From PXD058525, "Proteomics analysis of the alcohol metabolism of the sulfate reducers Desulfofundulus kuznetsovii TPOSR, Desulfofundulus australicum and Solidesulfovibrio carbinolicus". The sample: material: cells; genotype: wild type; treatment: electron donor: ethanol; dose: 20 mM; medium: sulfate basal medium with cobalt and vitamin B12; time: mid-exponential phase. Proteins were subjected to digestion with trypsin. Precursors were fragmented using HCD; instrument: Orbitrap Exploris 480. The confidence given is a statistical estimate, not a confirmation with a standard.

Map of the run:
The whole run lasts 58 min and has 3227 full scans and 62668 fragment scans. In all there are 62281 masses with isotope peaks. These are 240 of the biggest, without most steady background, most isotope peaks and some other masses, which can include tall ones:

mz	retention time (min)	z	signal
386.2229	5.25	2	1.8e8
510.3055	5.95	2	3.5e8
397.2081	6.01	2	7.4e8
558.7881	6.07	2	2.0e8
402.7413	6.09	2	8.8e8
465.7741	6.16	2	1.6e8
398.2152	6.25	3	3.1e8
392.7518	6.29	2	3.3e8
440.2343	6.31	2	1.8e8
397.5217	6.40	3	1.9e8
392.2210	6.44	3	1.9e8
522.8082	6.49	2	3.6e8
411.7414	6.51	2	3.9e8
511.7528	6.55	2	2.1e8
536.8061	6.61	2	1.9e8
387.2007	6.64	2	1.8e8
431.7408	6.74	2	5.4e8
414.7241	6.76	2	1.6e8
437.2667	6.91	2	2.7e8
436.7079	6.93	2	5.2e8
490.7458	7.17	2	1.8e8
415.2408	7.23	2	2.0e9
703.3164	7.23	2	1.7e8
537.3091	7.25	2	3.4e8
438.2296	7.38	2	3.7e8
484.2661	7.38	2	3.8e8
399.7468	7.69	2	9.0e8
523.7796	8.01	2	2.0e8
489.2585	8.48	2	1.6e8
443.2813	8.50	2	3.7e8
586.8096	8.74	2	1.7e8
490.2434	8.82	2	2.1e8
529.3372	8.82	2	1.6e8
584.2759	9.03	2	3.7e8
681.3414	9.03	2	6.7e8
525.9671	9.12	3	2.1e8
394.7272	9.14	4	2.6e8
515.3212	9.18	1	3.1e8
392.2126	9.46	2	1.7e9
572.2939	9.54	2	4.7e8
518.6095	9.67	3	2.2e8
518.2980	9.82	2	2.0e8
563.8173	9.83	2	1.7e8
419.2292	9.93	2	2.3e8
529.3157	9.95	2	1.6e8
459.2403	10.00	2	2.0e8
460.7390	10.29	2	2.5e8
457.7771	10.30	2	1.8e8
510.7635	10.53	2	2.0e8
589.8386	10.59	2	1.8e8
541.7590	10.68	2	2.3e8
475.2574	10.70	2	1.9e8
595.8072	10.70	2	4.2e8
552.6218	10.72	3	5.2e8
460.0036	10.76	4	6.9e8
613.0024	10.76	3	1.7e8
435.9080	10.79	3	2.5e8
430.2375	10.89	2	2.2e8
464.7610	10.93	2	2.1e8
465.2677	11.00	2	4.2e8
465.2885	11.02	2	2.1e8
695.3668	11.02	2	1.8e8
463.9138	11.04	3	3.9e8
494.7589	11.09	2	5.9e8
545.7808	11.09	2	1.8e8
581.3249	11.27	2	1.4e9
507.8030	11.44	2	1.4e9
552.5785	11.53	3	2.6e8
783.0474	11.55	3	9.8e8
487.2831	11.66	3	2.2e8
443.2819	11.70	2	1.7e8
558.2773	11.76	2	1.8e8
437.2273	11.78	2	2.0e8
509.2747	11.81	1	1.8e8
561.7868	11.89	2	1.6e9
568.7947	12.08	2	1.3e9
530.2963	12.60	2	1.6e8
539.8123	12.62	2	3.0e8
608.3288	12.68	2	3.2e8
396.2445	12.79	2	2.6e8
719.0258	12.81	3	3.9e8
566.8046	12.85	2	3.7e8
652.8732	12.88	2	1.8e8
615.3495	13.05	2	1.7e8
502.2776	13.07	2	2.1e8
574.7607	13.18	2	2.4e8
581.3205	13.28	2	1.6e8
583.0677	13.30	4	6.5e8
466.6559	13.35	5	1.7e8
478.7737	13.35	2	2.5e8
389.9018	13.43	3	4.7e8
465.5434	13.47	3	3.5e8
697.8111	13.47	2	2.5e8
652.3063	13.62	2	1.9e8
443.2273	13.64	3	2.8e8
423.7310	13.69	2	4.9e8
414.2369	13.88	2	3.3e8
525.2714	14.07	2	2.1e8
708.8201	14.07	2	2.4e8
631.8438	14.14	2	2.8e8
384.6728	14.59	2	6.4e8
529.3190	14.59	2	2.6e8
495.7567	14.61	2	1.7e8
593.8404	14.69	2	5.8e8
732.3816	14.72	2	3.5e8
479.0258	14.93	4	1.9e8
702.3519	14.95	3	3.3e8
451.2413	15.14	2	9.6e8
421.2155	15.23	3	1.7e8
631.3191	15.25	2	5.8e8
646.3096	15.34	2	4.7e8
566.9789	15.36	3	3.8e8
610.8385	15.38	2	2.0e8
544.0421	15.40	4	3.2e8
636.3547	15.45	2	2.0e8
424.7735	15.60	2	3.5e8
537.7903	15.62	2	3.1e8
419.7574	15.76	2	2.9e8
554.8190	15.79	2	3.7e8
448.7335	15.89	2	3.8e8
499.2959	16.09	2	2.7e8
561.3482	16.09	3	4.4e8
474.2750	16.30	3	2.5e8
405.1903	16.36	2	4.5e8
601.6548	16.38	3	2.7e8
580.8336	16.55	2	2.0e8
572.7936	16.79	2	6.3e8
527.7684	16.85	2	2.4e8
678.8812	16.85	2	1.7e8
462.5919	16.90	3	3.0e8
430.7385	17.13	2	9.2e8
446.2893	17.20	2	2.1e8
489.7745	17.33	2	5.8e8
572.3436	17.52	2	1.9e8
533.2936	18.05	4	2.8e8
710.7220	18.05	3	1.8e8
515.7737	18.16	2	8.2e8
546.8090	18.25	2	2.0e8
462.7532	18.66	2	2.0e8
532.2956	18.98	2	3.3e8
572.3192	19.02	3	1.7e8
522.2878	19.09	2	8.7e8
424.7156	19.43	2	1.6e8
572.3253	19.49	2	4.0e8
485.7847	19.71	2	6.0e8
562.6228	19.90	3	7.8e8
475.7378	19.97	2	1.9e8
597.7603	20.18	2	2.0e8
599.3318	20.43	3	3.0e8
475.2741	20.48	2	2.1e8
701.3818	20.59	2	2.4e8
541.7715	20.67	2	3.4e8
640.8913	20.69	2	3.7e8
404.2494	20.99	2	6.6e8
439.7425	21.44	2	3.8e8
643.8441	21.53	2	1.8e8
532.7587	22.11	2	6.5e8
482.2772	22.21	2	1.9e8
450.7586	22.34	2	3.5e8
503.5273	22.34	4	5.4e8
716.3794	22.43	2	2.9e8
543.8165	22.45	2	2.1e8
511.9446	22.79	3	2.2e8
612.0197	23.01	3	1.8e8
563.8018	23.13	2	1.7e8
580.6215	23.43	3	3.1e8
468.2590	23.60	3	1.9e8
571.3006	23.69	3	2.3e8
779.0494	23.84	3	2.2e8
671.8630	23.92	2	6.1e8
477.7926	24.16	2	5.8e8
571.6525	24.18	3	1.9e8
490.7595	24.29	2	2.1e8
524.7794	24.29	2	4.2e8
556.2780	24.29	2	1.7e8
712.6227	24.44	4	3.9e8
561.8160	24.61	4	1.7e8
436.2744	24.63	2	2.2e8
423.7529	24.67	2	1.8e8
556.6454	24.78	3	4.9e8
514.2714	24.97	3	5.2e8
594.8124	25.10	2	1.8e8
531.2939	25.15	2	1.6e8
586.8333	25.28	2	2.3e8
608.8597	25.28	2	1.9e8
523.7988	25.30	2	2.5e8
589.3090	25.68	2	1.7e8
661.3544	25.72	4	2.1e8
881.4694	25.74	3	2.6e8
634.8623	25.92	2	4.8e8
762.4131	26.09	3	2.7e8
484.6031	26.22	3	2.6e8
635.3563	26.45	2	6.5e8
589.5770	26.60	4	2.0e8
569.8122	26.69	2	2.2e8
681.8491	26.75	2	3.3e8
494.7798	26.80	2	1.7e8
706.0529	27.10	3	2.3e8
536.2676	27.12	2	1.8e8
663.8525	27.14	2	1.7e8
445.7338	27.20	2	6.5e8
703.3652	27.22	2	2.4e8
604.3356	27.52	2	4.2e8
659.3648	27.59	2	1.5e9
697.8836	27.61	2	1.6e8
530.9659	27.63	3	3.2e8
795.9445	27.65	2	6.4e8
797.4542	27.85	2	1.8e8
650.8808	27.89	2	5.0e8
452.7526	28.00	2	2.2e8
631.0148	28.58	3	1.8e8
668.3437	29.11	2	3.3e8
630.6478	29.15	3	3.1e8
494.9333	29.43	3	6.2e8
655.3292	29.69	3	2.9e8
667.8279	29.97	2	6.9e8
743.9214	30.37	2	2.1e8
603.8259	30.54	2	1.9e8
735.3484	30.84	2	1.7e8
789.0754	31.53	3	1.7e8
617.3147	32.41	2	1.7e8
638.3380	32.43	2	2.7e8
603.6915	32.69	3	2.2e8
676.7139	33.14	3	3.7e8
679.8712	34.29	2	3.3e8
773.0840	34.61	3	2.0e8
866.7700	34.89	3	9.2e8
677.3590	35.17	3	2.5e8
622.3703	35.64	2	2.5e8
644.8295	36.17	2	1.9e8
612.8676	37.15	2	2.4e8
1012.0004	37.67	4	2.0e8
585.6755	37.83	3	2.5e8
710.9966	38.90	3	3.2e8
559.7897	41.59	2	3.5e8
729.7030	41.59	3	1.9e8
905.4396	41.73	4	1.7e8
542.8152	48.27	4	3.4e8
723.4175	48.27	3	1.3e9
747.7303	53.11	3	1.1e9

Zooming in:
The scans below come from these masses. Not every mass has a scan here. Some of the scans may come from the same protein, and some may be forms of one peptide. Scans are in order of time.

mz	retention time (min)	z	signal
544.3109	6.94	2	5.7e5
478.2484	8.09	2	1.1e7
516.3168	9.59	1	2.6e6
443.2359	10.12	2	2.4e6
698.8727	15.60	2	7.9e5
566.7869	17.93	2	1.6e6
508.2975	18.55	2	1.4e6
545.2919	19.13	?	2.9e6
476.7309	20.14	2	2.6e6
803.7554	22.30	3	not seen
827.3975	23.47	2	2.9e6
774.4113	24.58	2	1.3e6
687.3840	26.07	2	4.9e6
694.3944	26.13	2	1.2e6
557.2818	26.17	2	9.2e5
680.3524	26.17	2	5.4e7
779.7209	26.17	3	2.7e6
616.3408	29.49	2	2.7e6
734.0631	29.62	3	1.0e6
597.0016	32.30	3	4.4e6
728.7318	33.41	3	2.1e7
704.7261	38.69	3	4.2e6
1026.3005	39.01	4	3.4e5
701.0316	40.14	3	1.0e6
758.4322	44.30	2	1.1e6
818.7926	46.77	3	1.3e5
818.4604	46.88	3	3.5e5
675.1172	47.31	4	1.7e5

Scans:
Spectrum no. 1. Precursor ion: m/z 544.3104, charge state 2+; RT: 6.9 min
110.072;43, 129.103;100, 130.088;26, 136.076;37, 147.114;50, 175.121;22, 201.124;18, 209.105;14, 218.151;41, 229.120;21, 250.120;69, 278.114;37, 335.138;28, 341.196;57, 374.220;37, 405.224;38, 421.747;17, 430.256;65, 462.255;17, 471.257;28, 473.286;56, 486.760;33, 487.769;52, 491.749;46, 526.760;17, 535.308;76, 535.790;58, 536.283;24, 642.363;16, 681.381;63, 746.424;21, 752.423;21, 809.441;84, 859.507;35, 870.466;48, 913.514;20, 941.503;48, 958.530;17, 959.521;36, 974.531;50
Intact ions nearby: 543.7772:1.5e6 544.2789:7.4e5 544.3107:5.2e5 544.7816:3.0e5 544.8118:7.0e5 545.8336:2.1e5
Likeliest peptide: IDLDREKAK - 75%; alternatively another sequence or form - 25%
Source protein: Hydrophobe/amphiphile efflux-1 family RND transporter (C3Y92_13040, A0A4P6HPS4, Solidesulfovibrio carbinolicus), if the peptide is right
Annotation:
129.103	y1-H2O+
130.088	y1-NH3+
147.114	y1+
201.124	a2+
218.151	y2+
229.120	b2+
421.747	y7-NH3++
430.256	y7++
462.255	b8-H2O++
471.257	b8++
487.769	y8++
535.308	p-H2O++
746.424	y6+
859.507	y7+
870.466	b7+
913.514	a8+
941.503	b8+
974.531	y8+

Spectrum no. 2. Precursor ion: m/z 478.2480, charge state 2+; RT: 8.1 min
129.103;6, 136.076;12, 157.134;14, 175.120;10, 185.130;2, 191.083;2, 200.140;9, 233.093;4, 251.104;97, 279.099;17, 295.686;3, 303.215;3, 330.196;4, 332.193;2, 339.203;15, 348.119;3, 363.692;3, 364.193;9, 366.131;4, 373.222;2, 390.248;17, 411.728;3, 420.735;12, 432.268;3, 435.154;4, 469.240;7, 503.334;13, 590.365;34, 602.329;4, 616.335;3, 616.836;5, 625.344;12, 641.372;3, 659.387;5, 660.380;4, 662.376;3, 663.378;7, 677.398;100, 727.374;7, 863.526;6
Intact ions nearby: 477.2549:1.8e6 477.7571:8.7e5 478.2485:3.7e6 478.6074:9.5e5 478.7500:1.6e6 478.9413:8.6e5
Likeliest peptide: DYSSISKR - 99%
Source protein: Hydrophobe/amphiphile efflux-1 family RND transporter (C3Y92_13040, A0A4P6HPS4, Solidesulfovibrio carbinolicus)
Annotation:
136.076	immonium Y
175.120	y1+
251.104	a2+
279.099	b2+
295.686	y5++
303.215	y2+
330.196	y6-H2O++
339.203	y6++
348.119	b3-H2O+
366.131	b3+
373.222	y3-NH3+
390.248	y3+
411.728	y7-H2O++
420.735	y7++
435.154	b4-H2O+
469.240	p-H2O++
503.334	y4+
590.365	y5+
659.387	y6-H2O+
677.398	y6+

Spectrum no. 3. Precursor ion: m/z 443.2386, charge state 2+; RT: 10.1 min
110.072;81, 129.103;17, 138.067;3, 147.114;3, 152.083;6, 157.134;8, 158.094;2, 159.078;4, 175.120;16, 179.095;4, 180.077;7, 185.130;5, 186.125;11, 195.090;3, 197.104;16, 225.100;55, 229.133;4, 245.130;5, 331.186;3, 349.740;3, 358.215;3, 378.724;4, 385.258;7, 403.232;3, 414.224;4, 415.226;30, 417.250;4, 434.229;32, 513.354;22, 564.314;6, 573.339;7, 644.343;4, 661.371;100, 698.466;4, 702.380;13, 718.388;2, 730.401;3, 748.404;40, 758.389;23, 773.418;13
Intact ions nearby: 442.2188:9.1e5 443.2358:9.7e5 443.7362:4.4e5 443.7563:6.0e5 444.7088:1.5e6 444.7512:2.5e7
Likeliest peptide: HSPFIER - 90%
Source protein: Large ribosomal subunit protein bL19 (rplS, A0A4P6HJE3, Solidesulfovibrio carbinolicus)
Annotation:
110.072	immonium H
158.094	y1-NH3+
175.120	y1+
197.104	a2+
225.100	b2+
245.130	int PF
331.186	y5++
358.215	int PFI
417.250	y3+
434.229	p-H2O++
564.314	y4+
644.343	y5-NH3+
661.371	y5+
748.404	y6+

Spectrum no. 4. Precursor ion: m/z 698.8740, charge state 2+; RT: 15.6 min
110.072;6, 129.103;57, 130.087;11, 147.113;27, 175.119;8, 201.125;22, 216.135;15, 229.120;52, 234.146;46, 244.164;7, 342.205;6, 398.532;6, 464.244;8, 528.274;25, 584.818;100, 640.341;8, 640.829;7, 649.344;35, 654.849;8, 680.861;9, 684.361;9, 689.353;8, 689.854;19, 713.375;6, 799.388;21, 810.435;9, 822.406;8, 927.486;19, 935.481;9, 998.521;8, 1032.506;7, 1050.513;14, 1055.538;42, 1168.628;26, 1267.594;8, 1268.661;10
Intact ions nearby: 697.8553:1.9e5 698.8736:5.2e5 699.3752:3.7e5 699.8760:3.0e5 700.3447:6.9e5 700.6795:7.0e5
Likeliest peptide: VELGAKDYSSISK - 99%
Source protein: Hydrophobe/amphiphile efflux-1 family RND transporter (C3Y92_13040, A0A4P6HPS4, Solidesulfovibrio carbinolicus)
Annotation:
129.103	y1-H2O+
130.087	y1-NH3+
147.113	y1+
201.125	a2+
216.135	y2-H2O+
229.120	b2+
234.146	y2+
342.205	b3+
464.244	y8++
528.274	y10++
584.818	y11++
640.341	y12-H2O++
640.829	y12-NH3++
649.344	y12++
684.361	y6+
799.388	y7+
927.486	y8+
998.521	y9+
1032.506	b10-H2O+
1050.513	b10+
1055.538	y10+
1168.628	y11+

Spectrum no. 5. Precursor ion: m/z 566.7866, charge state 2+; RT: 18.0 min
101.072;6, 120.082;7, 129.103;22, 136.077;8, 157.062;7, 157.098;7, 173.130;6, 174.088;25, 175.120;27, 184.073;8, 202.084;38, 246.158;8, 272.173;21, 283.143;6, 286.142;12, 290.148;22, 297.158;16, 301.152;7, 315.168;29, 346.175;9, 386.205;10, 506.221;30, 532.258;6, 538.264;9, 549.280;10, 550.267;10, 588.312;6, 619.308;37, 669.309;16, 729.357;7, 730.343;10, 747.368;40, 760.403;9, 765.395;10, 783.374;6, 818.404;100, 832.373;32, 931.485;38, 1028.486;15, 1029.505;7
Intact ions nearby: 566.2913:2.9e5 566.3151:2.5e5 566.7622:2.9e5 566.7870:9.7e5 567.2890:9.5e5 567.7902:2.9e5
Likeliest peptide: NSLAQITDDR - 99%
Source protein: L-lactate permease (C3Y92_09490, A0A4V0YQT7, Solidesulfovibrio carbinolicus)
Annotation:
101.072	immonium Q
174.088	a2+
175.120	y1+
184.073	b2-H2O+
202.084	b2+
290.148	y2+
297.158	b3-H2O+
301.152	y5-H2O++
315.168	b3+
386.205	b4+
506.221	y4+
619.308	y5+
729.357	y6-H2O+
730.343	y6-NH3+
747.368	y6+
818.404	y7+
931.485	y8+

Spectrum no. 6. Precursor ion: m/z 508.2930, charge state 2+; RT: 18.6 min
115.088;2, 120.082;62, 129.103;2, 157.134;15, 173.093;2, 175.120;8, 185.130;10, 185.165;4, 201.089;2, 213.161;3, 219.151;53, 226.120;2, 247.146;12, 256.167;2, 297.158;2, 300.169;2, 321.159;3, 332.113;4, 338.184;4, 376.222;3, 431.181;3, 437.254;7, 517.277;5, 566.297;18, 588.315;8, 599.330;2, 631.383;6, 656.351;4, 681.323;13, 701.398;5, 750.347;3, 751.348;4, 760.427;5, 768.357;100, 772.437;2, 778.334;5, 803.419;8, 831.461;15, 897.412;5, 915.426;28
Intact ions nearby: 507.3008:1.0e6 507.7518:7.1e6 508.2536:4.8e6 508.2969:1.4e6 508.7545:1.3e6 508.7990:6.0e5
Likeliest peptide: ALAEAALSAAK - 90%
Source protein: Hydrophobe/amphiphile efflux-1 family RND transporter (C3Y92_13040, A0A4P6HPS4, Solidesulfovibrio carbinolicus)
Annotation:
129.103	y1-H2O+
157.134	a2+
185.130	b2+
256.167	b3+
376.222	y4+
631.383	y7+
760.427	y8+
831.461	y9+
Looks chimeric with: VFSDEVYR, 2+, precursor 507.75. Ions: y1+ 175.120, b2+ 247.146, y2+ 338.184, y3+ 437.254, y4+ 566.297, y5+ 681.323, y6+ 768.357, y7+ 915.426

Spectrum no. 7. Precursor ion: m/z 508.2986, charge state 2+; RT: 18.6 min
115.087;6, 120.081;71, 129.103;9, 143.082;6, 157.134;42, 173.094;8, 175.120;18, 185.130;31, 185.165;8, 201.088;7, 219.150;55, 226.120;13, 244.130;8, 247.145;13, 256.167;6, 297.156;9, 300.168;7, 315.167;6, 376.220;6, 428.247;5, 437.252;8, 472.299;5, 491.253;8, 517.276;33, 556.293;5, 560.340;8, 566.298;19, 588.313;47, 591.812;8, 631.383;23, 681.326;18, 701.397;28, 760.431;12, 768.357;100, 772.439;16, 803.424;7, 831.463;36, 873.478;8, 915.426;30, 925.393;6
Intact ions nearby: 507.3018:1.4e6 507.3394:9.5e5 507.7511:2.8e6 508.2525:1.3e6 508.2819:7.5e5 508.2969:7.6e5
The same precursor as scan 6 and at about the same time. The peaks in common include that scan's b2+, b3+, y4+, y7+, y8+ and y9+.
Likeliest peptide: ALAEAALSAAK - 99%
Source protein: Hydrophobe/amphiphile efflux-1 family RND transporter (C3Y92_13040, A0A4P6HPS4, Solidesulfovibrio carbinolicus)
Annotation:
129.103	y1-H2O+
157.134	a2+
185.130	b2+
256.167	b3+
376.220	y4+
560.340	y6+
631.383	y7+
760.431	y8+
831.463	y9+
Looks chimeric with: AATALAGLGDR, 2+, precursor 508.28. Ions: b2+ 143.082, y1+ 175.120, b3+ 244.130, b4+ 315.167, y5+ 517.276, y6+ 588.313, y7+ 701.397, y8+ 772.439

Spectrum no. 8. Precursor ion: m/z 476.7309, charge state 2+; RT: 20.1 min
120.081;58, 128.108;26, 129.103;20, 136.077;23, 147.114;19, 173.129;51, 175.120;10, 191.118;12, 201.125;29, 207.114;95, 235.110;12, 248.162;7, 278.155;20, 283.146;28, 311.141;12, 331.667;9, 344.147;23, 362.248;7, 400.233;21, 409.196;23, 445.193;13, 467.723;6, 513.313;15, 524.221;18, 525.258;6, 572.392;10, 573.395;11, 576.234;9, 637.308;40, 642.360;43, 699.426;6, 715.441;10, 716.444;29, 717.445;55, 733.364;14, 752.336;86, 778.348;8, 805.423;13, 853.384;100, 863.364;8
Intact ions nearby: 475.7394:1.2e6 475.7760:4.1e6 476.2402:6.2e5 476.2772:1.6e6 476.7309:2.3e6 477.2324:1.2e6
Likeliest peptide: VTDLDMMK - 99%
Source protein: L-lactate permease (C3Y92_09490, A0A4V0YQT7, Solidesulfovibrio carbinolicus)
Annotation:
129.103	y1-H2O+
147.114	y1+
173.129	a2+
201.125	b2+
278.155	y2+
344.147	int DLD
409.196	y3+
445.193	int TDLD
467.723	p-H2O++
524.221	y4+
637.308	y5+
752.336	y6+
853.384	y7+

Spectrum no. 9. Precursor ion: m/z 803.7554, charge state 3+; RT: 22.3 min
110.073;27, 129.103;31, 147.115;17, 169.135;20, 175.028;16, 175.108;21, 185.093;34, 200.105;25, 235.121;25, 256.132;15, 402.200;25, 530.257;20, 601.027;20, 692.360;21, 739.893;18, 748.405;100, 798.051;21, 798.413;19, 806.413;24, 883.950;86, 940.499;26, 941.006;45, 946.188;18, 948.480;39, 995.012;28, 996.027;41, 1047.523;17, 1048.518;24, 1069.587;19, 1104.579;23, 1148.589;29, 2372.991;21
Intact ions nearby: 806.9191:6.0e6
Likeliest peptide: TTAQQIGVDPHLTVAANSSGGVTGK - 90%
Source protein: L-lactate permease (C3Y92_09490, A0A4V0YQT7, Solidesulfovibrio carbinolicus)
Annotation:
110.073	immonium H
129.103	y1-H2O+
147.115	y1+
175.108	a2+
185.093	b2-H2O+
200.105	int AQ
235.121	int PH
256.132	b3-H2O+
402.200	b4+
530.257	b5+
692.360	y8+
739.893	y16-NH3++
748.405	y16++
806.413	y9+
883.950	y19++
940.499	y20++
941.006	y20++ iso1
948.480	y11+
996.027	y21-NH3++
1047.523	y12+
1148.589	b11+

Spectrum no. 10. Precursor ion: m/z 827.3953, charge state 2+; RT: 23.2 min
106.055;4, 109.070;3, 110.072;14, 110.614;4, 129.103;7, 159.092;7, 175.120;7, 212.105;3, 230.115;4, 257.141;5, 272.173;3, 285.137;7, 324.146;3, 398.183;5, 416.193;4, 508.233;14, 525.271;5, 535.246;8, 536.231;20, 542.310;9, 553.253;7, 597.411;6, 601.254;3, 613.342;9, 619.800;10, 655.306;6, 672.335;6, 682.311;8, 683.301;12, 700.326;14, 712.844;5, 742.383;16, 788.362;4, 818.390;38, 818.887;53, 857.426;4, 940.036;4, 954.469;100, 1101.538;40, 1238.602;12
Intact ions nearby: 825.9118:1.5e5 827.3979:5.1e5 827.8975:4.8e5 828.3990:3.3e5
Likeliest peptide: QTWHFPDEAPAAQR - 99%
Source protein: L-lactate permease (C3Y92_09490, A0A4V0YQT7, Solidesulfovibrio carbinolicus)
Annotation:
110.072	immonium H
159.092	immonium W
175.120	y1+
212.105	b2-H2O+
230.115	b2+
257.141	int HF-CO
285.137	int HF
324.146	int WH
398.183	b3-H2O+
416.193	b3+
525.271	y5-NH3+
535.246	b4-H2O+
536.231	b4-NH3+
542.310	y5+
553.253	b4+
613.342	y6+
619.800	y11++
682.311	b5-H2O+
683.301	b5-NH3+
700.326	b5+
712.844	y12++
742.383	y7+
818.390	p-H2O++
818.887	p-NH3++
857.426	y8+
954.469	y9+
1101.538	y10+
1238.602	y11+

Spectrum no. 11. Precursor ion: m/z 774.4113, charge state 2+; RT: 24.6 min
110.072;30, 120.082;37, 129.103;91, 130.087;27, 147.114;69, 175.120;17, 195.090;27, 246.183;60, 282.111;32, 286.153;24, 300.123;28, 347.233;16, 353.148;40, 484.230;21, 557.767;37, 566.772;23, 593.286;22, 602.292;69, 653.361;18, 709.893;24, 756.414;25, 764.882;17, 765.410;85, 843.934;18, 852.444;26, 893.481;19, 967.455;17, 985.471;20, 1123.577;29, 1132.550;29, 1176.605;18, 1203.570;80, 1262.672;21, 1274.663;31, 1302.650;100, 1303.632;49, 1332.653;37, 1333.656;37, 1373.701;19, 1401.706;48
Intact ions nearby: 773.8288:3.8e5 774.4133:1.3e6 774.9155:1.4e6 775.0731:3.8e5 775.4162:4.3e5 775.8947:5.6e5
Likeliest peptide: ERPGEELSSFAVVK - 99%
Source protein: Hydrophobe/amphiphile efflux-1 family RND transporter (C3Y92_13040, A0A4P6HPS4, Solidesulfovibrio carbinolicus)
Annotation:
120.082	immonium F
129.103	y1-H2O+
130.087	y1-NH3+
147.114	y1+
246.183	y2+
286.153	b2+
484.230	b9-H2O++
557.767	b10-H2O++
566.772	b10++
593.286	b11-H2O++
602.292	b11++
709.893	y13++
765.410	p-H2O++
967.455	b9-H2O+
985.471	b9+
1132.550	b10+
1203.570	b11+
1262.672	y12+
1302.650	b12+
1401.706	b13+

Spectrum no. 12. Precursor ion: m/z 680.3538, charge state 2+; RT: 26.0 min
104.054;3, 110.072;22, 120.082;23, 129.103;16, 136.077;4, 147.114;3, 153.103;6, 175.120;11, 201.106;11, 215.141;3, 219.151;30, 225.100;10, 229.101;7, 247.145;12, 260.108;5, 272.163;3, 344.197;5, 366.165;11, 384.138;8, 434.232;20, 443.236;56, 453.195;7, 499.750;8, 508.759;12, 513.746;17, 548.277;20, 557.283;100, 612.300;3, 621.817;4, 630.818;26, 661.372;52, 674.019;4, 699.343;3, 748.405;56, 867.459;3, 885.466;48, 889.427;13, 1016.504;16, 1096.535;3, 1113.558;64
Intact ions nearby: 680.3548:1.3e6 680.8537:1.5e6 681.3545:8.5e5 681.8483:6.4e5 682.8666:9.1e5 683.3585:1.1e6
Relative to scan 3, this peptide measures about 474.23 Da heavier. The peaks in common include scan 3's y1+, y5+ and y6+.
Likeliest peptide: VFPMHSPFIER - 99%
Source protein: Large ribosomal subunit protein bL19 (rplS, A0A4P6HJE3, Solidesulfovibrio carbinolicus)
Annotation:
104.054	immonium M
110.072	immonium H
120.082	immonium F
175.120	y1+
201.106	int PM-CO
219.151	a2+
225.100	int HS
229.101	int PM
247.145	b2+
344.197	b3+
366.165	int PMH
434.232	y7-H2O++
443.236	y7++
453.195	int PMHS
499.750	y8-H2O++
508.759	y8++
548.277	y9-H2O++
557.283	y9++
612.300	b5+
621.817	y10-H2O++
630.818	y10++
661.372	y5+
748.405	y6+
867.459	y7-H2O+
885.466	y7+
1016.504	y8+
1096.535	y9-NH3+
1113.558	y9+

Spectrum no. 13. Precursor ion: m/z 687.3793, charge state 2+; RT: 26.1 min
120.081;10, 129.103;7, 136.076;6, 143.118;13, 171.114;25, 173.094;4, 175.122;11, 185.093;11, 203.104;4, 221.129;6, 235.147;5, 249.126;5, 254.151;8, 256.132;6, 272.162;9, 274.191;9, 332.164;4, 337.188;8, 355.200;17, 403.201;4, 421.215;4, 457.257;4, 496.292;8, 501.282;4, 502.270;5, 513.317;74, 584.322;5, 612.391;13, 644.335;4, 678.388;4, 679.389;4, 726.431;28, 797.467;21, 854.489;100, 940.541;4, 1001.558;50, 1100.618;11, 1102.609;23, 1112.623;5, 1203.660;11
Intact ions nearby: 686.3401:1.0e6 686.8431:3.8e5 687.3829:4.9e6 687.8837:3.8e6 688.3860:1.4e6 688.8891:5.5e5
Likeliest peptide: VATTFGANVPQLR - 90%
Source protein: Hydrophobe/amphiphile efflux-1 family RND transporter (C3Y92_13040, A0A4P6HPS4, Solidesulfovibrio carbinolicus)
Annotation:
120.081	immonium F
143.118	a2+
171.114	b2+
173.094	int AT
175.122	y1+
185.093	int TT-H2O
203.104	int TT
221.129	int TF-CO
249.126	int TF
254.151	b3-H2O+
272.162	b3+
355.200	b4-H2O+
496.292	y4-NH3+
501.282	y9++
502.270	b5-H2O+
513.317	y4+
612.391	y5+
726.431	y6+
797.467	y7+
854.489	y8+
1001.558	y9+
1102.609	y10+
1203.660	y11+

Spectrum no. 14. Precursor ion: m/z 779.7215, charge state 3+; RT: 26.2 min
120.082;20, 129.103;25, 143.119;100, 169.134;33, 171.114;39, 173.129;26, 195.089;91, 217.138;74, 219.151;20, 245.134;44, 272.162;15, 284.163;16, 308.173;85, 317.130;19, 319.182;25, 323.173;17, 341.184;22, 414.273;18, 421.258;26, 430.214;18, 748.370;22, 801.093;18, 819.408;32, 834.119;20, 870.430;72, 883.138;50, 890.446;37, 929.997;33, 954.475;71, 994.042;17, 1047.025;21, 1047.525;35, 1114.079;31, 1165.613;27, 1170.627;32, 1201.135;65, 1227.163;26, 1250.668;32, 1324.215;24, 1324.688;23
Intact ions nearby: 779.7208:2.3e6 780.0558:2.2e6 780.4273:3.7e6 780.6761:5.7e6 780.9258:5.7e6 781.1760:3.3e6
Likeliest peptide: IMGQPAPGHTSGEALAAMEQAAAK - 90%
Source protein: Hydrophobe/amphiphile efflux-1 family RND transporter (C3Y92_13040, A0A4P6HPS4, Solidesulfovibrio carbinolicus)
Annotation:
129.103	y1-H2O+
217.138	a2+
245.134	b2+
272.162	y3-NH3+
317.130	int MGQ
323.173	int PAPG
430.214	b4+
748.370	y7+
819.408	y8+
870.430	y18++
890.446	y9+
954.475	y20++

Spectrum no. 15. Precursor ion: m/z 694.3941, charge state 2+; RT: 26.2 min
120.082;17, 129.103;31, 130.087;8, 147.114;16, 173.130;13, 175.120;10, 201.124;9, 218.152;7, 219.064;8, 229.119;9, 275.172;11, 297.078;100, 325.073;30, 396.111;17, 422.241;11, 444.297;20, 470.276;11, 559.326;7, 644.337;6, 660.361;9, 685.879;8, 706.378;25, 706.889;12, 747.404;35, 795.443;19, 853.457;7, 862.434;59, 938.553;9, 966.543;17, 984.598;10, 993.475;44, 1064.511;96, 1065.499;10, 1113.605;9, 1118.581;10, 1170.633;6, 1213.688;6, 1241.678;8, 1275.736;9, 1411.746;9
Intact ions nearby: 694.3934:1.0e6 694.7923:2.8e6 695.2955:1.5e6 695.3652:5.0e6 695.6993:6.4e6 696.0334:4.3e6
Likeliest peptide: RLPGVGDASIFGAK - 90%
Source protein: Hydrophobe/amphiphile efflux-1 family RND transporter (C3Y92_13040, A0A4P6HPS4, Solidesulfovibrio carbinolicus)
Annotation:
120.082	immonium F
129.103	y1-H2O+
130.087	y1-NH3+
147.114	y1+
201.124	y2-NH3+
218.152	y2+
275.172	y3+
422.241	y4+
685.879	p-NH3++
853.457	b9+
938.553	a10+
966.543	b10+
1113.605	b11+
1118.581	y12+
1170.633	b12+
1241.678	b13+

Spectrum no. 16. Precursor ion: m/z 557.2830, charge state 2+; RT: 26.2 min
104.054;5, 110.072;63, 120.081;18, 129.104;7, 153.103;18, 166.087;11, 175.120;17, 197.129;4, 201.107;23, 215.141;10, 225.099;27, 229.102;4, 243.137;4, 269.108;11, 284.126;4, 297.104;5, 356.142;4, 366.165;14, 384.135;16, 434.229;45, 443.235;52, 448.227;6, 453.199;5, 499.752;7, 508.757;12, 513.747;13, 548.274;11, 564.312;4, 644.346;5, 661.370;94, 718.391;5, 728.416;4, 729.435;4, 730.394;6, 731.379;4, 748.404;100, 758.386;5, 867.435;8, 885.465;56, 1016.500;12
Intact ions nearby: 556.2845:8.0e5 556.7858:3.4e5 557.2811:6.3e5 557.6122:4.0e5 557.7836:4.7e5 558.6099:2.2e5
Compared with scan 3, the neutral mass is about 228.09 Da heavier. The peaks in common include scan 3's y1+, y4+, y5+ and y6+. Shifted by that mass: that scan's b2+ to 453.199 (b4+ here).
Likeliest peptide: PMHSPFIER - 99%
Source protein: Large ribosomal subunit protein bL19 (rplS, A0A4P6HJE3, Solidesulfovibrio carbinolicus)
Annotation:
104.054	immonium M
110.072	immonium H
120.081	immonium F
175.120	y1+
201.107	a2+
215.141	int IE-CO
225.099	int HS
229.102	b2+
243.137	int IE
269.108	int MH
356.142	int MHS
366.165	b3+
434.229	y7-H2O++
443.235	y7++
453.199	b4+
499.752	y8-H2O++
508.757	y8++
548.274	p-H2O++
564.312	y4+
644.346	y5-NH3+
661.370	y5+
730.394	y6-H2O+
731.379	y6-NH3+
748.404	y6+
885.465	y7+
1016.500	y8+

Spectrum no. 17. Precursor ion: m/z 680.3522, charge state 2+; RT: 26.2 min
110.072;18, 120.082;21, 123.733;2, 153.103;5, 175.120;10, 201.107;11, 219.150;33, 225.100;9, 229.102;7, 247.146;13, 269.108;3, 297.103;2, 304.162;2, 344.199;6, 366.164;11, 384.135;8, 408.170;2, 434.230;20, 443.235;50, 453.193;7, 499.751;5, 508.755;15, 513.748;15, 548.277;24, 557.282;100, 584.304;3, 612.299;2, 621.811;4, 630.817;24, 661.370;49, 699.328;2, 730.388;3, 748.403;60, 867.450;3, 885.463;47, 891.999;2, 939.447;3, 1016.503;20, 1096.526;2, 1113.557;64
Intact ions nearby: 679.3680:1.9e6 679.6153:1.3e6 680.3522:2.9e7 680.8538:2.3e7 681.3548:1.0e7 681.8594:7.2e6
The same precursor as scan 12 and at about the same time. Recurring here: that scan's y6+, y7+, y7++, y8+, y8++, y9+, y9++ and y10++.
Likeliest peptide: VFPMHSPFIER - 99%
Source protein: Large ribosomal subunit protein bL19 (rplS, A0A4P6HJE3, Solidesulfovibrio carbinolicus)
Annotation:
110.072	immonium H
120.082	immonium F
175.120	y1+
201.107	int PM-CO
219.150	a2+
225.100	int HS
229.102	int PM
247.146	b2+
269.108	int MH
304.162	y2+
344.199	b3+
366.164	int PMH
434.230	y7-H2O++
443.235	y7++
453.193	int PMHS
499.751	y8-H2O++
508.755	y8++
548.277	y9-H2O++
557.282	y9++
584.304	a5+
612.299	b5+
621.811	y10-H2O++
630.817	y10++
661.370	y5+
699.328	b6+
730.388	y6-H2O+
748.403	y6+
867.450	y7-H2O+
885.463	y7+
1016.503	y8+
1096.526	y9-NH3+
1113.557	y9+

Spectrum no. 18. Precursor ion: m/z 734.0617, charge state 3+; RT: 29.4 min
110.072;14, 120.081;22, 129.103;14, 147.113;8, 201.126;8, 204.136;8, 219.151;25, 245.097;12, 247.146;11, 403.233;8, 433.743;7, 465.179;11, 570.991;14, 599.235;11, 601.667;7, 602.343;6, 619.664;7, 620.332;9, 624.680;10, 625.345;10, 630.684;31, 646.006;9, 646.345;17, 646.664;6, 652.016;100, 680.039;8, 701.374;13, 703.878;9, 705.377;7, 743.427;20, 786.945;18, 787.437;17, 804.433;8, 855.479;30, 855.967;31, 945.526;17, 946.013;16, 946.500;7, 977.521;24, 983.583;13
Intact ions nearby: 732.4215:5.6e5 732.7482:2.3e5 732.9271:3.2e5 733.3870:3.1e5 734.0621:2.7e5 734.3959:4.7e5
Likeliest peptide: VFPM[Oxidation]HSPFIERIEVVAQGK - 90%
Source protein: Large ribosomal subunit protein bL19 (rplS, A0A4P6HJE3, Solidesulfovibrio carbinolicus)
Annotation:
110.072	immonium H
120.081	immonium F
129.103	y1-H2O+
147.113	y1+
204.136	y2+
219.151	a2+
247.146	b2+
403.233	y4+
619.664	y16+++
652.016	y17+++
743.427	y13++
786.945	y14++
855.479	y15++
945.526	y17-CH4SO++
977.521	y17++

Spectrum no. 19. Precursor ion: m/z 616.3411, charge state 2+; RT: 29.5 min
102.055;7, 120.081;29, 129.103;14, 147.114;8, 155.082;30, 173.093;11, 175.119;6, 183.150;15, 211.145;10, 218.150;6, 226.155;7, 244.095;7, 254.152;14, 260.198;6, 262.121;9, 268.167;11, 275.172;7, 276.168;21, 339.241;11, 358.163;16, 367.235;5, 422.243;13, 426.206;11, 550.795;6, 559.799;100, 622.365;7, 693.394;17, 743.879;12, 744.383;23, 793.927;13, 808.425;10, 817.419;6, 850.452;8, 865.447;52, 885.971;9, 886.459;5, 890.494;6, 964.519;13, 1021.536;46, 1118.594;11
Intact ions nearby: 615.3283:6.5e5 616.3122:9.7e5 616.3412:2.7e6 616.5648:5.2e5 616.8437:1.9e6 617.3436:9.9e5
Against scan 15, this peptide measures about 156.11 Da lighter. The peaks in common include that scan's y1+, y2+, y3+, y4+ and y12+.
Likeliest peptide: LPGVGDASIFGAK - 99%
Source protein: Hydrophobe/amphiphile efflux-1 family RND transporter (C3Y92_13040, A0A4P6HPS4, Solidesulfovibrio carbinolicus)
Annotation:
120.081	immonium F
129.103	y1-H2O+
147.114	y1+
155.082	int PG
183.150	a2+
211.145	b2+
218.150	y2+
244.095	int GDA
254.152	int PGV
268.167	b3+
275.172	y3+
339.241	a4+
367.235	b4+
422.243	y4+
550.795	y12-H2O++
559.799	y12++
622.365	y6+
693.394	y7+
808.425	y8+
865.447	y9+
964.519	y10+
1021.536	y11+
1118.594	y12+

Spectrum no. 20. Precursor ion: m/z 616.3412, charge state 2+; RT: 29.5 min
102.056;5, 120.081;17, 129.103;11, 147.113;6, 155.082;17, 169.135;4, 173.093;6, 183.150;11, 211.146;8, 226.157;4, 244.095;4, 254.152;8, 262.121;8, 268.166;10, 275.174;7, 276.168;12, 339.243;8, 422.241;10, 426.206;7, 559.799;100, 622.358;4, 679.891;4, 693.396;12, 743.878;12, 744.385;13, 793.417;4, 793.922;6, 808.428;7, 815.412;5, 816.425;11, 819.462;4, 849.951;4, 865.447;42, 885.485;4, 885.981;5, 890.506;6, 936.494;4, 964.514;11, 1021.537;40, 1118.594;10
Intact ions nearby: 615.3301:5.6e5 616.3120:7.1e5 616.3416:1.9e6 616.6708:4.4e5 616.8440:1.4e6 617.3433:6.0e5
The same precursor as scan 19 and at about the same time. The peaks in common include scan 19's y6+, y7+, y8+, y9+, y10+, y11+, y12+ and y12++.
Likeliest peptide: LPGVGDASIFGAK - 99%
Source protein: Hydrophobe/amphiphile efflux-1 family RND transporter (C3Y92_13040, A0A4P6HPS4, Solidesulfovibrio carbinolicus)
Annotation:
120.081	immonium F
129.103	y1-H2O+
147.113	y1+
155.082	int PG
183.150	a2+
211.146	b2+
244.095	int GDA
254.152	int PGV
268.166	b3+
275.174	y3+
422.241	y4+
559.799	y12++
622.358	y6+
693.396	y7+
808.428	y8+
865.447	y9+
964.514	y10+
1021.537	y11+
1118.594	y12+

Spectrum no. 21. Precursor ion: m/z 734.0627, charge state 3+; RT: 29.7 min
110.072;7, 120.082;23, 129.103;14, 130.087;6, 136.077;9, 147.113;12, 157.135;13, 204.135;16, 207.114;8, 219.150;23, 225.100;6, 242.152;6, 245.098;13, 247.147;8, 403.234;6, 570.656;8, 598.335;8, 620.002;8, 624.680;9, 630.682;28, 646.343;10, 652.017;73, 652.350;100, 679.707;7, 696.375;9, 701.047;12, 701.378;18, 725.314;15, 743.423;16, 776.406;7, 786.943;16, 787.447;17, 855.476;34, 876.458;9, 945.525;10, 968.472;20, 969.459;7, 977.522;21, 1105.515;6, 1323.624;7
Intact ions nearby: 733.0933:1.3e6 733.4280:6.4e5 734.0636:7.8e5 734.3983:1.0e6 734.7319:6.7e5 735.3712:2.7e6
The same precursor as scan 18 and at about the same time. Shared peaks include that scan's y1+, y2+, y4+, y13++, y14++, y15++, y17++ and y17+++.
Likeliest peptide: VFPM[Oxidation]HSPFIERIEVVAQGK - 90%
Source protein: Large ribosomal subunit protein bL19 (rplS, A0A4P6HJE3, Solidesulfovibrio carbinolicus)
Annotation:
110.072	immonium H
120.082	immonium F
129.103	y1-H2O+
130.087	y1-NH3+
147.113	y1+
204.135	y2+
219.150	a2+
247.147	b2+
403.234	y4+
652.017	y17+++
652.350	y17+++ iso1
743.423	y13++
786.943	y14++
787.447	y14++ iso1
855.476	y15++
945.525	y17-CH4SO++
977.522	y17++

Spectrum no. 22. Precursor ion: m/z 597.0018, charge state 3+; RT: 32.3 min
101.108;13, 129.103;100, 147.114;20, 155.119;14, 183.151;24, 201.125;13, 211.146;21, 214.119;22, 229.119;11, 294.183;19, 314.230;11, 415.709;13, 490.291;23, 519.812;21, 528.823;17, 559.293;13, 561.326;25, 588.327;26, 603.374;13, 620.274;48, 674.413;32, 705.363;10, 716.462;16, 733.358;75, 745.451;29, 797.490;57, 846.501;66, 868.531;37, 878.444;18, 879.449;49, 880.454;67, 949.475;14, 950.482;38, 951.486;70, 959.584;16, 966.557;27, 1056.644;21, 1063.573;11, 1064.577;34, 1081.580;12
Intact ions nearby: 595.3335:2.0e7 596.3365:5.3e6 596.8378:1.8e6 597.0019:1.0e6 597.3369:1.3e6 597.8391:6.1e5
Likeliest peptide: SSKGEMIPLTALATIEK - 99%
Source protein: Hydrophobe/amphiphile efflux-1 family RND transporter (C3Y92_13040, A0A4P6HPS4, Solidesulfovibrio carbinolicus)
Annotation:
101.108	immonium K
129.103	y1-H2O+
147.114	y1+
415.709	b8++
490.291	y4+
519.812	y10-H2O++
528.823	y10++
561.326	y5+
620.274	b6+
674.413	y6+
705.363	a7+
733.358	b7+
745.451	y7+
846.501	y8+
959.584	y9+
1056.644	y10+

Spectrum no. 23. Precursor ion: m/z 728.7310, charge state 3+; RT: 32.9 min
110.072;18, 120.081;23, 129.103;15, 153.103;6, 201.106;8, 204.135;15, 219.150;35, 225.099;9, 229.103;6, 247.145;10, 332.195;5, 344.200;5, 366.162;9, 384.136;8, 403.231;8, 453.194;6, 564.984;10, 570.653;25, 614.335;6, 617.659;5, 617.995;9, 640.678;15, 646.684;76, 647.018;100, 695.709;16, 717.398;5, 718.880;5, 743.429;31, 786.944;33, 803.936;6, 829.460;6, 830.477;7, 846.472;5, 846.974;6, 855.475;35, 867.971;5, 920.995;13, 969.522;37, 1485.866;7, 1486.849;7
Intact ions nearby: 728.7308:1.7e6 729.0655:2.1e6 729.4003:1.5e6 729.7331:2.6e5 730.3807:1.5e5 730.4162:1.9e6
Compared with scan 18, this peptide measures about 15.99 Da lighter. Recurring here: scan 18's b2+, y2+, y4+, y13++, y14++ and y15++. Moved by the same mass, divided by the ion's charge: scan 18's y16+++ to 614.335, y17++ to 969.522, y17+++ to 646.684.
Likeliest peptide: VFPMHSPFIERIEVVAQGK - 90%
Source protein: Large ribosomal subunit protein bL19 (rplS, A0A4P6HJE3, Solidesulfovibrio carbinolicus)
Annotation:
110.072	immonium H
120.081	immonium F
129.103	y1-H2O+
201.106	int PM-CO
204.135	y2+
219.150	a2+
225.099	int HS
229.103	int PM
247.145	b2+
332.195	y3+
344.200	b3+
366.162	int PMH
403.231	y4+
453.194	int PMHS
614.335	y16+++
646.684	y17+++
647.018	y17+++ iso1
695.709	y18+++
718.880	b12-H2O++
743.429	y13++
786.944	y14++
846.472	y15-H2O++
846.974	y15-H2O++ iso1
855.475	y15++
920.995	y16++
969.522	y17++

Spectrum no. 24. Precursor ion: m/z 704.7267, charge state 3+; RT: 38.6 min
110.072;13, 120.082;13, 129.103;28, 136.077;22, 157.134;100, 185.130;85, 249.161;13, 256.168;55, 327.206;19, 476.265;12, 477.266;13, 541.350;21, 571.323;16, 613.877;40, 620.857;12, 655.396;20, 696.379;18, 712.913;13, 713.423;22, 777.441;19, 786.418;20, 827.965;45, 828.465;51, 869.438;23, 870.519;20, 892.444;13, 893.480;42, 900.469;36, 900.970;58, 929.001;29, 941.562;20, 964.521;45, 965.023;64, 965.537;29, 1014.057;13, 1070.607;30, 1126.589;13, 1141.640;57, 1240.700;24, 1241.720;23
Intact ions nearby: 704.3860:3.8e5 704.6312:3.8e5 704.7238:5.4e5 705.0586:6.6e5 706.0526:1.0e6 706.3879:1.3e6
Likeliest peptide: ALAAMTEALVAEASKNPVLGR - 99%
Source protein: Hydrophobe/amphiphile efflux-1 family RND transporter (C3Y92_13040, A0A4P6HPS4, Solidesulfovibrio carbinolicus)
Annotation:
157.134	a2+
185.130	b2+
256.168	b3+
327.206	b4+
541.350	y5+
571.323	y11++
620.857	y12++
655.396	y6+
712.913	y14++
777.441	y15++
786.418	b16++
827.965	y16++
828.465	y16++ iso1
870.519	y8+
893.480	y17++
929.001	y18++
941.562	y9+
964.521	y19++
965.023	y19++ iso1
1070.607	y10+
1141.640	y11+
1240.700	y12+

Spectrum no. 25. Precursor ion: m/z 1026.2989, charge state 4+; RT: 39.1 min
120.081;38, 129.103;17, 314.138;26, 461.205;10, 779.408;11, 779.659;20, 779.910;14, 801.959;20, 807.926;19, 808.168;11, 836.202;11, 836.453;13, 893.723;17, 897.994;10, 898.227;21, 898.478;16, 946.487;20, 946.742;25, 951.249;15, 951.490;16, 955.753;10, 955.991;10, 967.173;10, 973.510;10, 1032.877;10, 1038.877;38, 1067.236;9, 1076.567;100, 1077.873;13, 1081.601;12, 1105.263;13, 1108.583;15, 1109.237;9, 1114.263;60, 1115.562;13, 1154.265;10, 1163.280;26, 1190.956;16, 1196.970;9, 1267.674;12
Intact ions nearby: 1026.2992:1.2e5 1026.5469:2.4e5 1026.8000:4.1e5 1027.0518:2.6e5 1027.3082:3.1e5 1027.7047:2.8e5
Likeliest peptide: no confident match

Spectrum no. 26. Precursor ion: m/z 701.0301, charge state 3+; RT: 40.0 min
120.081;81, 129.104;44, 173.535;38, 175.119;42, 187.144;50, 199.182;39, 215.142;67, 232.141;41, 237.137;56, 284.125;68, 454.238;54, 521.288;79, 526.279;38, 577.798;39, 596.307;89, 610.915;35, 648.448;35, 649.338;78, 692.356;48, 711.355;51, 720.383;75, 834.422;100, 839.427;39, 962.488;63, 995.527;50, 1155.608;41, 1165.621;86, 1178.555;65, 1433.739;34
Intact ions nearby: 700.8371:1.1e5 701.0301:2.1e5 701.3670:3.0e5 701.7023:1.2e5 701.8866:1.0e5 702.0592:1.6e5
Likeliest peptide: LTPADVAAAISEQNAQFAAGR - 99%
Source protein: Hydrophobe/amphiphile efflux-1 family RND transporter (C3Y92_13040, A0A4P6HPS4, Solidesulfovibrio carbinolicus)
Annotation:
120.081	immonium F
175.119	y1+
187.144	a2+
215.142	b2+
232.141	y2+
284.125	int PAD
521.288	y5+
649.338	y6+
720.383	y7+
834.422	y8+
962.488	y9+
1178.555	y11+
1433.739	y14+

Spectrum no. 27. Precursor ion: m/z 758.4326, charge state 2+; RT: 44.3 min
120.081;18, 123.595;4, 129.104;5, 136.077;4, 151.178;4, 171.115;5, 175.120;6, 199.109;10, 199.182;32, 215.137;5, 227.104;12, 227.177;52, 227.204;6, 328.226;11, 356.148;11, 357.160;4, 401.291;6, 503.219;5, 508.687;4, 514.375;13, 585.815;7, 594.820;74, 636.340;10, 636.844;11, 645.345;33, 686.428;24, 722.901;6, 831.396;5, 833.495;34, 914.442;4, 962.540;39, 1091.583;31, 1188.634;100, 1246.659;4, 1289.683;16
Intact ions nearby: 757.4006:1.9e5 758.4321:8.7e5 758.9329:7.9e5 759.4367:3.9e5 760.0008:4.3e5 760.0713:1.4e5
Likeliest peptide: LLTPEEFGDIILR - 99%
Source protein: Hydrophobe/amphiphile efflux-1 family RND transporter (C3Y92_13040, A0A4P6HPS4, Solidesulfovibrio carbinolicus)
Annotation:
120.081	immonium F
171.115	int TP-CO
175.120	y1+
199.109	int TP
199.182	a2+
227.104	int PE
227.177	b2+
328.226	b3+
356.148	int PEE
401.291	y3+
503.219	int PEEF
514.375	y4+
585.815	y10-H2O++
594.820	y10++
636.340	y11-H2O++
636.844	y11-H2O++ iso1
645.345	y11++
686.428	y6+
833.495	y7+
962.540	y8+
1091.583	y9+
1188.634	y10+
1289.683	y11+

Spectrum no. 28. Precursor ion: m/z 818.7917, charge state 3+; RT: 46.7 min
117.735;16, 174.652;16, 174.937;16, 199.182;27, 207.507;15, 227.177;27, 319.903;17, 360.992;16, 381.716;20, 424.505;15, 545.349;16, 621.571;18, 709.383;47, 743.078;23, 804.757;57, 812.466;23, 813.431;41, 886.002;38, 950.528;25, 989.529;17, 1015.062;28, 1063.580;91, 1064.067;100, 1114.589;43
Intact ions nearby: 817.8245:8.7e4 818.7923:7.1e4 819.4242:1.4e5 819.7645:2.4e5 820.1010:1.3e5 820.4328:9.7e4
Likeliest peptide: LLTPEEFGDIILRAQPDGSLLR isolated at M+1 - 90%
Source protein: Hydrophobe/amphiphile efflux-1 family RND transporter (C3Y92_13040, A0A4P6HPS4, Solidesulfovibrio carbinolicus)
Annotation:
199.182	a2+
227.177	b2+
545.349	y5+
709.383	y19+++
812.466	y15++
886.002	y16++
950.528	y17++
1015.062	y18++
1063.580	y19++

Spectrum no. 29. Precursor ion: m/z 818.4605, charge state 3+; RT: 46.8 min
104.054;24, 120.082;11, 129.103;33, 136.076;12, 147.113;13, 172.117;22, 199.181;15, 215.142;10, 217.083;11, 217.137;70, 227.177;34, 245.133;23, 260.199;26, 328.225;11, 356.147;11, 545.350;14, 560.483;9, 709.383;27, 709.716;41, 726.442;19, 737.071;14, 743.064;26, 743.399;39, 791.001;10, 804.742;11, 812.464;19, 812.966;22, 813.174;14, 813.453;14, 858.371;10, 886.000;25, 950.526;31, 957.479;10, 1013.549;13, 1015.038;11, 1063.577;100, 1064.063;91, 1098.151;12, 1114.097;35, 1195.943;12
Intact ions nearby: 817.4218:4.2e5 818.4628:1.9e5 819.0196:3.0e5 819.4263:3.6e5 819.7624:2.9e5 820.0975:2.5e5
Compared with scan 27, this peptide measures about 937.51 Da heavier. Recurring here: that scan's b2+ and b3+. Shifted by that mass, divided by the ion's charge: that scan's y10++ to 1063.577 (y19++ here), y11++ to 1114.097 (y20++ here).
Likeliest peptide: LLTPEEFGDIILRAQPDGSLLR - 90%
Source protein: Hydrophobe/amphiphile efflux-1 family RND transporter (C3Y92_13040, A0A4P6HPS4, Solidesulfovibrio carbinolicus)
Annotation:
120.082	immonium F
199.181	a2+
227.177	b2+
328.225	b3+
356.147	int PEE
545.350	y5+
709.383	y19+++
709.716	y19+++ iso1
726.442	y13++
743.064	y20+++
743.399	y20+++ iso1
812.464	y15++
812.966	y15++ iso1
886.000	y16++
950.526	y17++
1015.038	y18++
1063.577	y19++
1114.097	y20++

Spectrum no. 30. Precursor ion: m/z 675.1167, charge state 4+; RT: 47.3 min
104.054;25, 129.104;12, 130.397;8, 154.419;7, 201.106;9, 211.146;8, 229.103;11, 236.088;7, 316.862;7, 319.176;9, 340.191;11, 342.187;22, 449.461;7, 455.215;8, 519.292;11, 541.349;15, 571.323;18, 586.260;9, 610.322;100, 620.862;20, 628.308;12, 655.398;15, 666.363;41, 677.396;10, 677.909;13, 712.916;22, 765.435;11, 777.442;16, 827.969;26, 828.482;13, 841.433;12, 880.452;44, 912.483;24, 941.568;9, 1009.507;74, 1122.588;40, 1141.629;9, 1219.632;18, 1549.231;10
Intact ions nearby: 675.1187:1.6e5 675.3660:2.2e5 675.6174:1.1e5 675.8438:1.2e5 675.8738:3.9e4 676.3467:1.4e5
Against scan 24, this peptide measures about 585.28 Da heavier. Recurring here: scan 24's y6+, y9+, y11+, y11++, y12++, y14++, y15++ and y16++. Shifted by that mass: that scan's b3+ to 841.433 (b9+ here), b4+ to 912.483 (b10+ here).
Likeliest peptide: GEGDVKALAAMTEALVAEASKNPVLGR - 90%
Source protein: Hydrophobe/amphiphile efflux-1 family RND transporter (C3Y92_13040, A0A4P6HPS4, Solidesulfovibrio carbinolicus)
Annotation:
104.054	immonium M
541.349	y5+
571.323	y11++
620.862	y12++
628.308	b13-H2O++
655.398	y6+
677.396	y13++
712.916	y14++
777.442	y15++
827.969	y16++
841.433	b9+
912.483	b10+
941.568	y9+
1141.629	y11+

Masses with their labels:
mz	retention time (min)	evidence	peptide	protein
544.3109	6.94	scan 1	IDLDREKAK (uncertain)	Hydrophobe/amphiphile efflux-1 family RND transporter (A0A4P6HPS4), if the peptide is right
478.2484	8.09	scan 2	DYSSISKR	Hydrophobe/amphiphile efflux-1 family RND transporter (A0A4P6HPS4)
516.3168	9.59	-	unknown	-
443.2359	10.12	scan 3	HSPFIER	rplS
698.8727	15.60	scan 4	VELGAKDYSSISK	Hydrophobe/amphiphile efflux-1 family RND transporter (A0A4P6HPS4)
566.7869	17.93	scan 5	NSLAQITDDR	L-lactate permease (A0A4V0YQT7)
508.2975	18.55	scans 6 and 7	ALAEAALSAAK	Hydrophobe/amphiphile efflux-1 family RND transporter (A0A4P6HPS4)
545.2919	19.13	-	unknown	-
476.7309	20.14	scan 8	VTDLDMMK	L-lactate permease (A0A4V0YQT7)
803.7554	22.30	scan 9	TTAQQIGVDPHLTVAANSSGGVTGK	L-lactate permease (A0A4V0YQT7)
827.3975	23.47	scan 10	QTWHFPDEAPAAQR	L-lactate permease (A0A4V0YQT7)
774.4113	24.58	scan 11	ERPGEELSSFAVVK	Hydrophobe/amphiphile efflux-1 family RND transporter (A0A4P6HPS4)
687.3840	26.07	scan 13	VATTFGANVPQLR	Hydrophobe/amphiphile efflux-1 family RND transporter (A0A4P6HPS4)
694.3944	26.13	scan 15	RLPGVGDASIFGAK	Hydrophobe/amphiphile efflux-1 family RND transporter (A0A4P6HPS4)
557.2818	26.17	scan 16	PMHSPFIER	rplS
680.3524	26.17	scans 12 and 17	VFPMHSPFIER	rplS
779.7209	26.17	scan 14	IMGQPAPGHTSGEALAAMEQAAAK	Hydrophobe/amphiphile efflux-1 family RND transporter (A0A4P6HPS4)
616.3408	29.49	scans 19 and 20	LPGVGDASIFGAK	Hydrophobe/amphiphile efflux-1 family RND transporter (A0A4P6HPS4)
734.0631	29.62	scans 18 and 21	VFPM[Oxidation]HSPFIERIEVVAQGK	rplS
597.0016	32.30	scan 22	SSKGEMIPLTALATIEK	Hydrophobe/amphiphile efflux-1 family RND transporter (A0A4P6HPS4)
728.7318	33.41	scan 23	VFPMHSPFIERIEVVAQGK	rplS
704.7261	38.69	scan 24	ALAAMTEALVAEASKNPVLGR	Hydrophobe/amphiphile efflux-1 family RND transporter (A0A4P6HPS4)
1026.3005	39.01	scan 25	unknown	-
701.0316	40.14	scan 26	LTPADVAAAISEQNAQFAAGR	Hydrophobe/amphiphile efflux-1 family RND transporter (A0A4P6HPS4)
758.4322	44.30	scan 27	LLTPEEFGDIILR	Hydrophobe/amphiphile efflux-1 family RND transporter (A0A4P6HPS4)
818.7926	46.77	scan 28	LLTPEEFGDIILRAQPDGSLLR isolated at M+1	Hydrophobe/amphiphile efflux-1 family RND transporter (A0A4P6HPS4)
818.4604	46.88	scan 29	LLTPEEFGDIILRAQPDGSLLR	Hydrophobe/amphiphile efflux-1 family RND transporter (A0A4P6HPS4)
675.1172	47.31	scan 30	GEGDVKALAAMTEALVAEASKNPVLGR	Hydrophobe/amphiphile efflux-1 family RND transporter (A0A4P6HPS4)

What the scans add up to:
- Scans 2, 4, 6, 7, 11, 13, 14, 15, 19, 20, 22, 24, 26, 27, 28, 29 and 30: 14 peptides of Hydrophobe/amphiphile efflux-1 family RND transporter (C3Y92_13040, A0A4P6HPS4, Solidesulfovibrio carbinolicus). These scans cover residues 169-182, 200-220, 244-265, 272-285, 635-648, 687-726, 791-807, 825-848 and 957-967 of its 1049 residues. Scan 1 may belong here too.
- Scans 3, 12, 16, 17, 18, 21 and 23: 4 peptides of Large ribosomal subunit protein bL19 (rplS, A0A4P6HJE3, Solidesulfovibrio carbinolicus). These scans cover residues 72-90 of its 116 residues.
- Scans 5, 8, 9 and 10: 4 peptides of L-lactate permease (C3Y92_09490, A0A4V0YQT7, Solidesulfovibrio carbinolicus). These scans cover residues 104-113, 182-189, 272-285 and 466-490 of its 544 residues.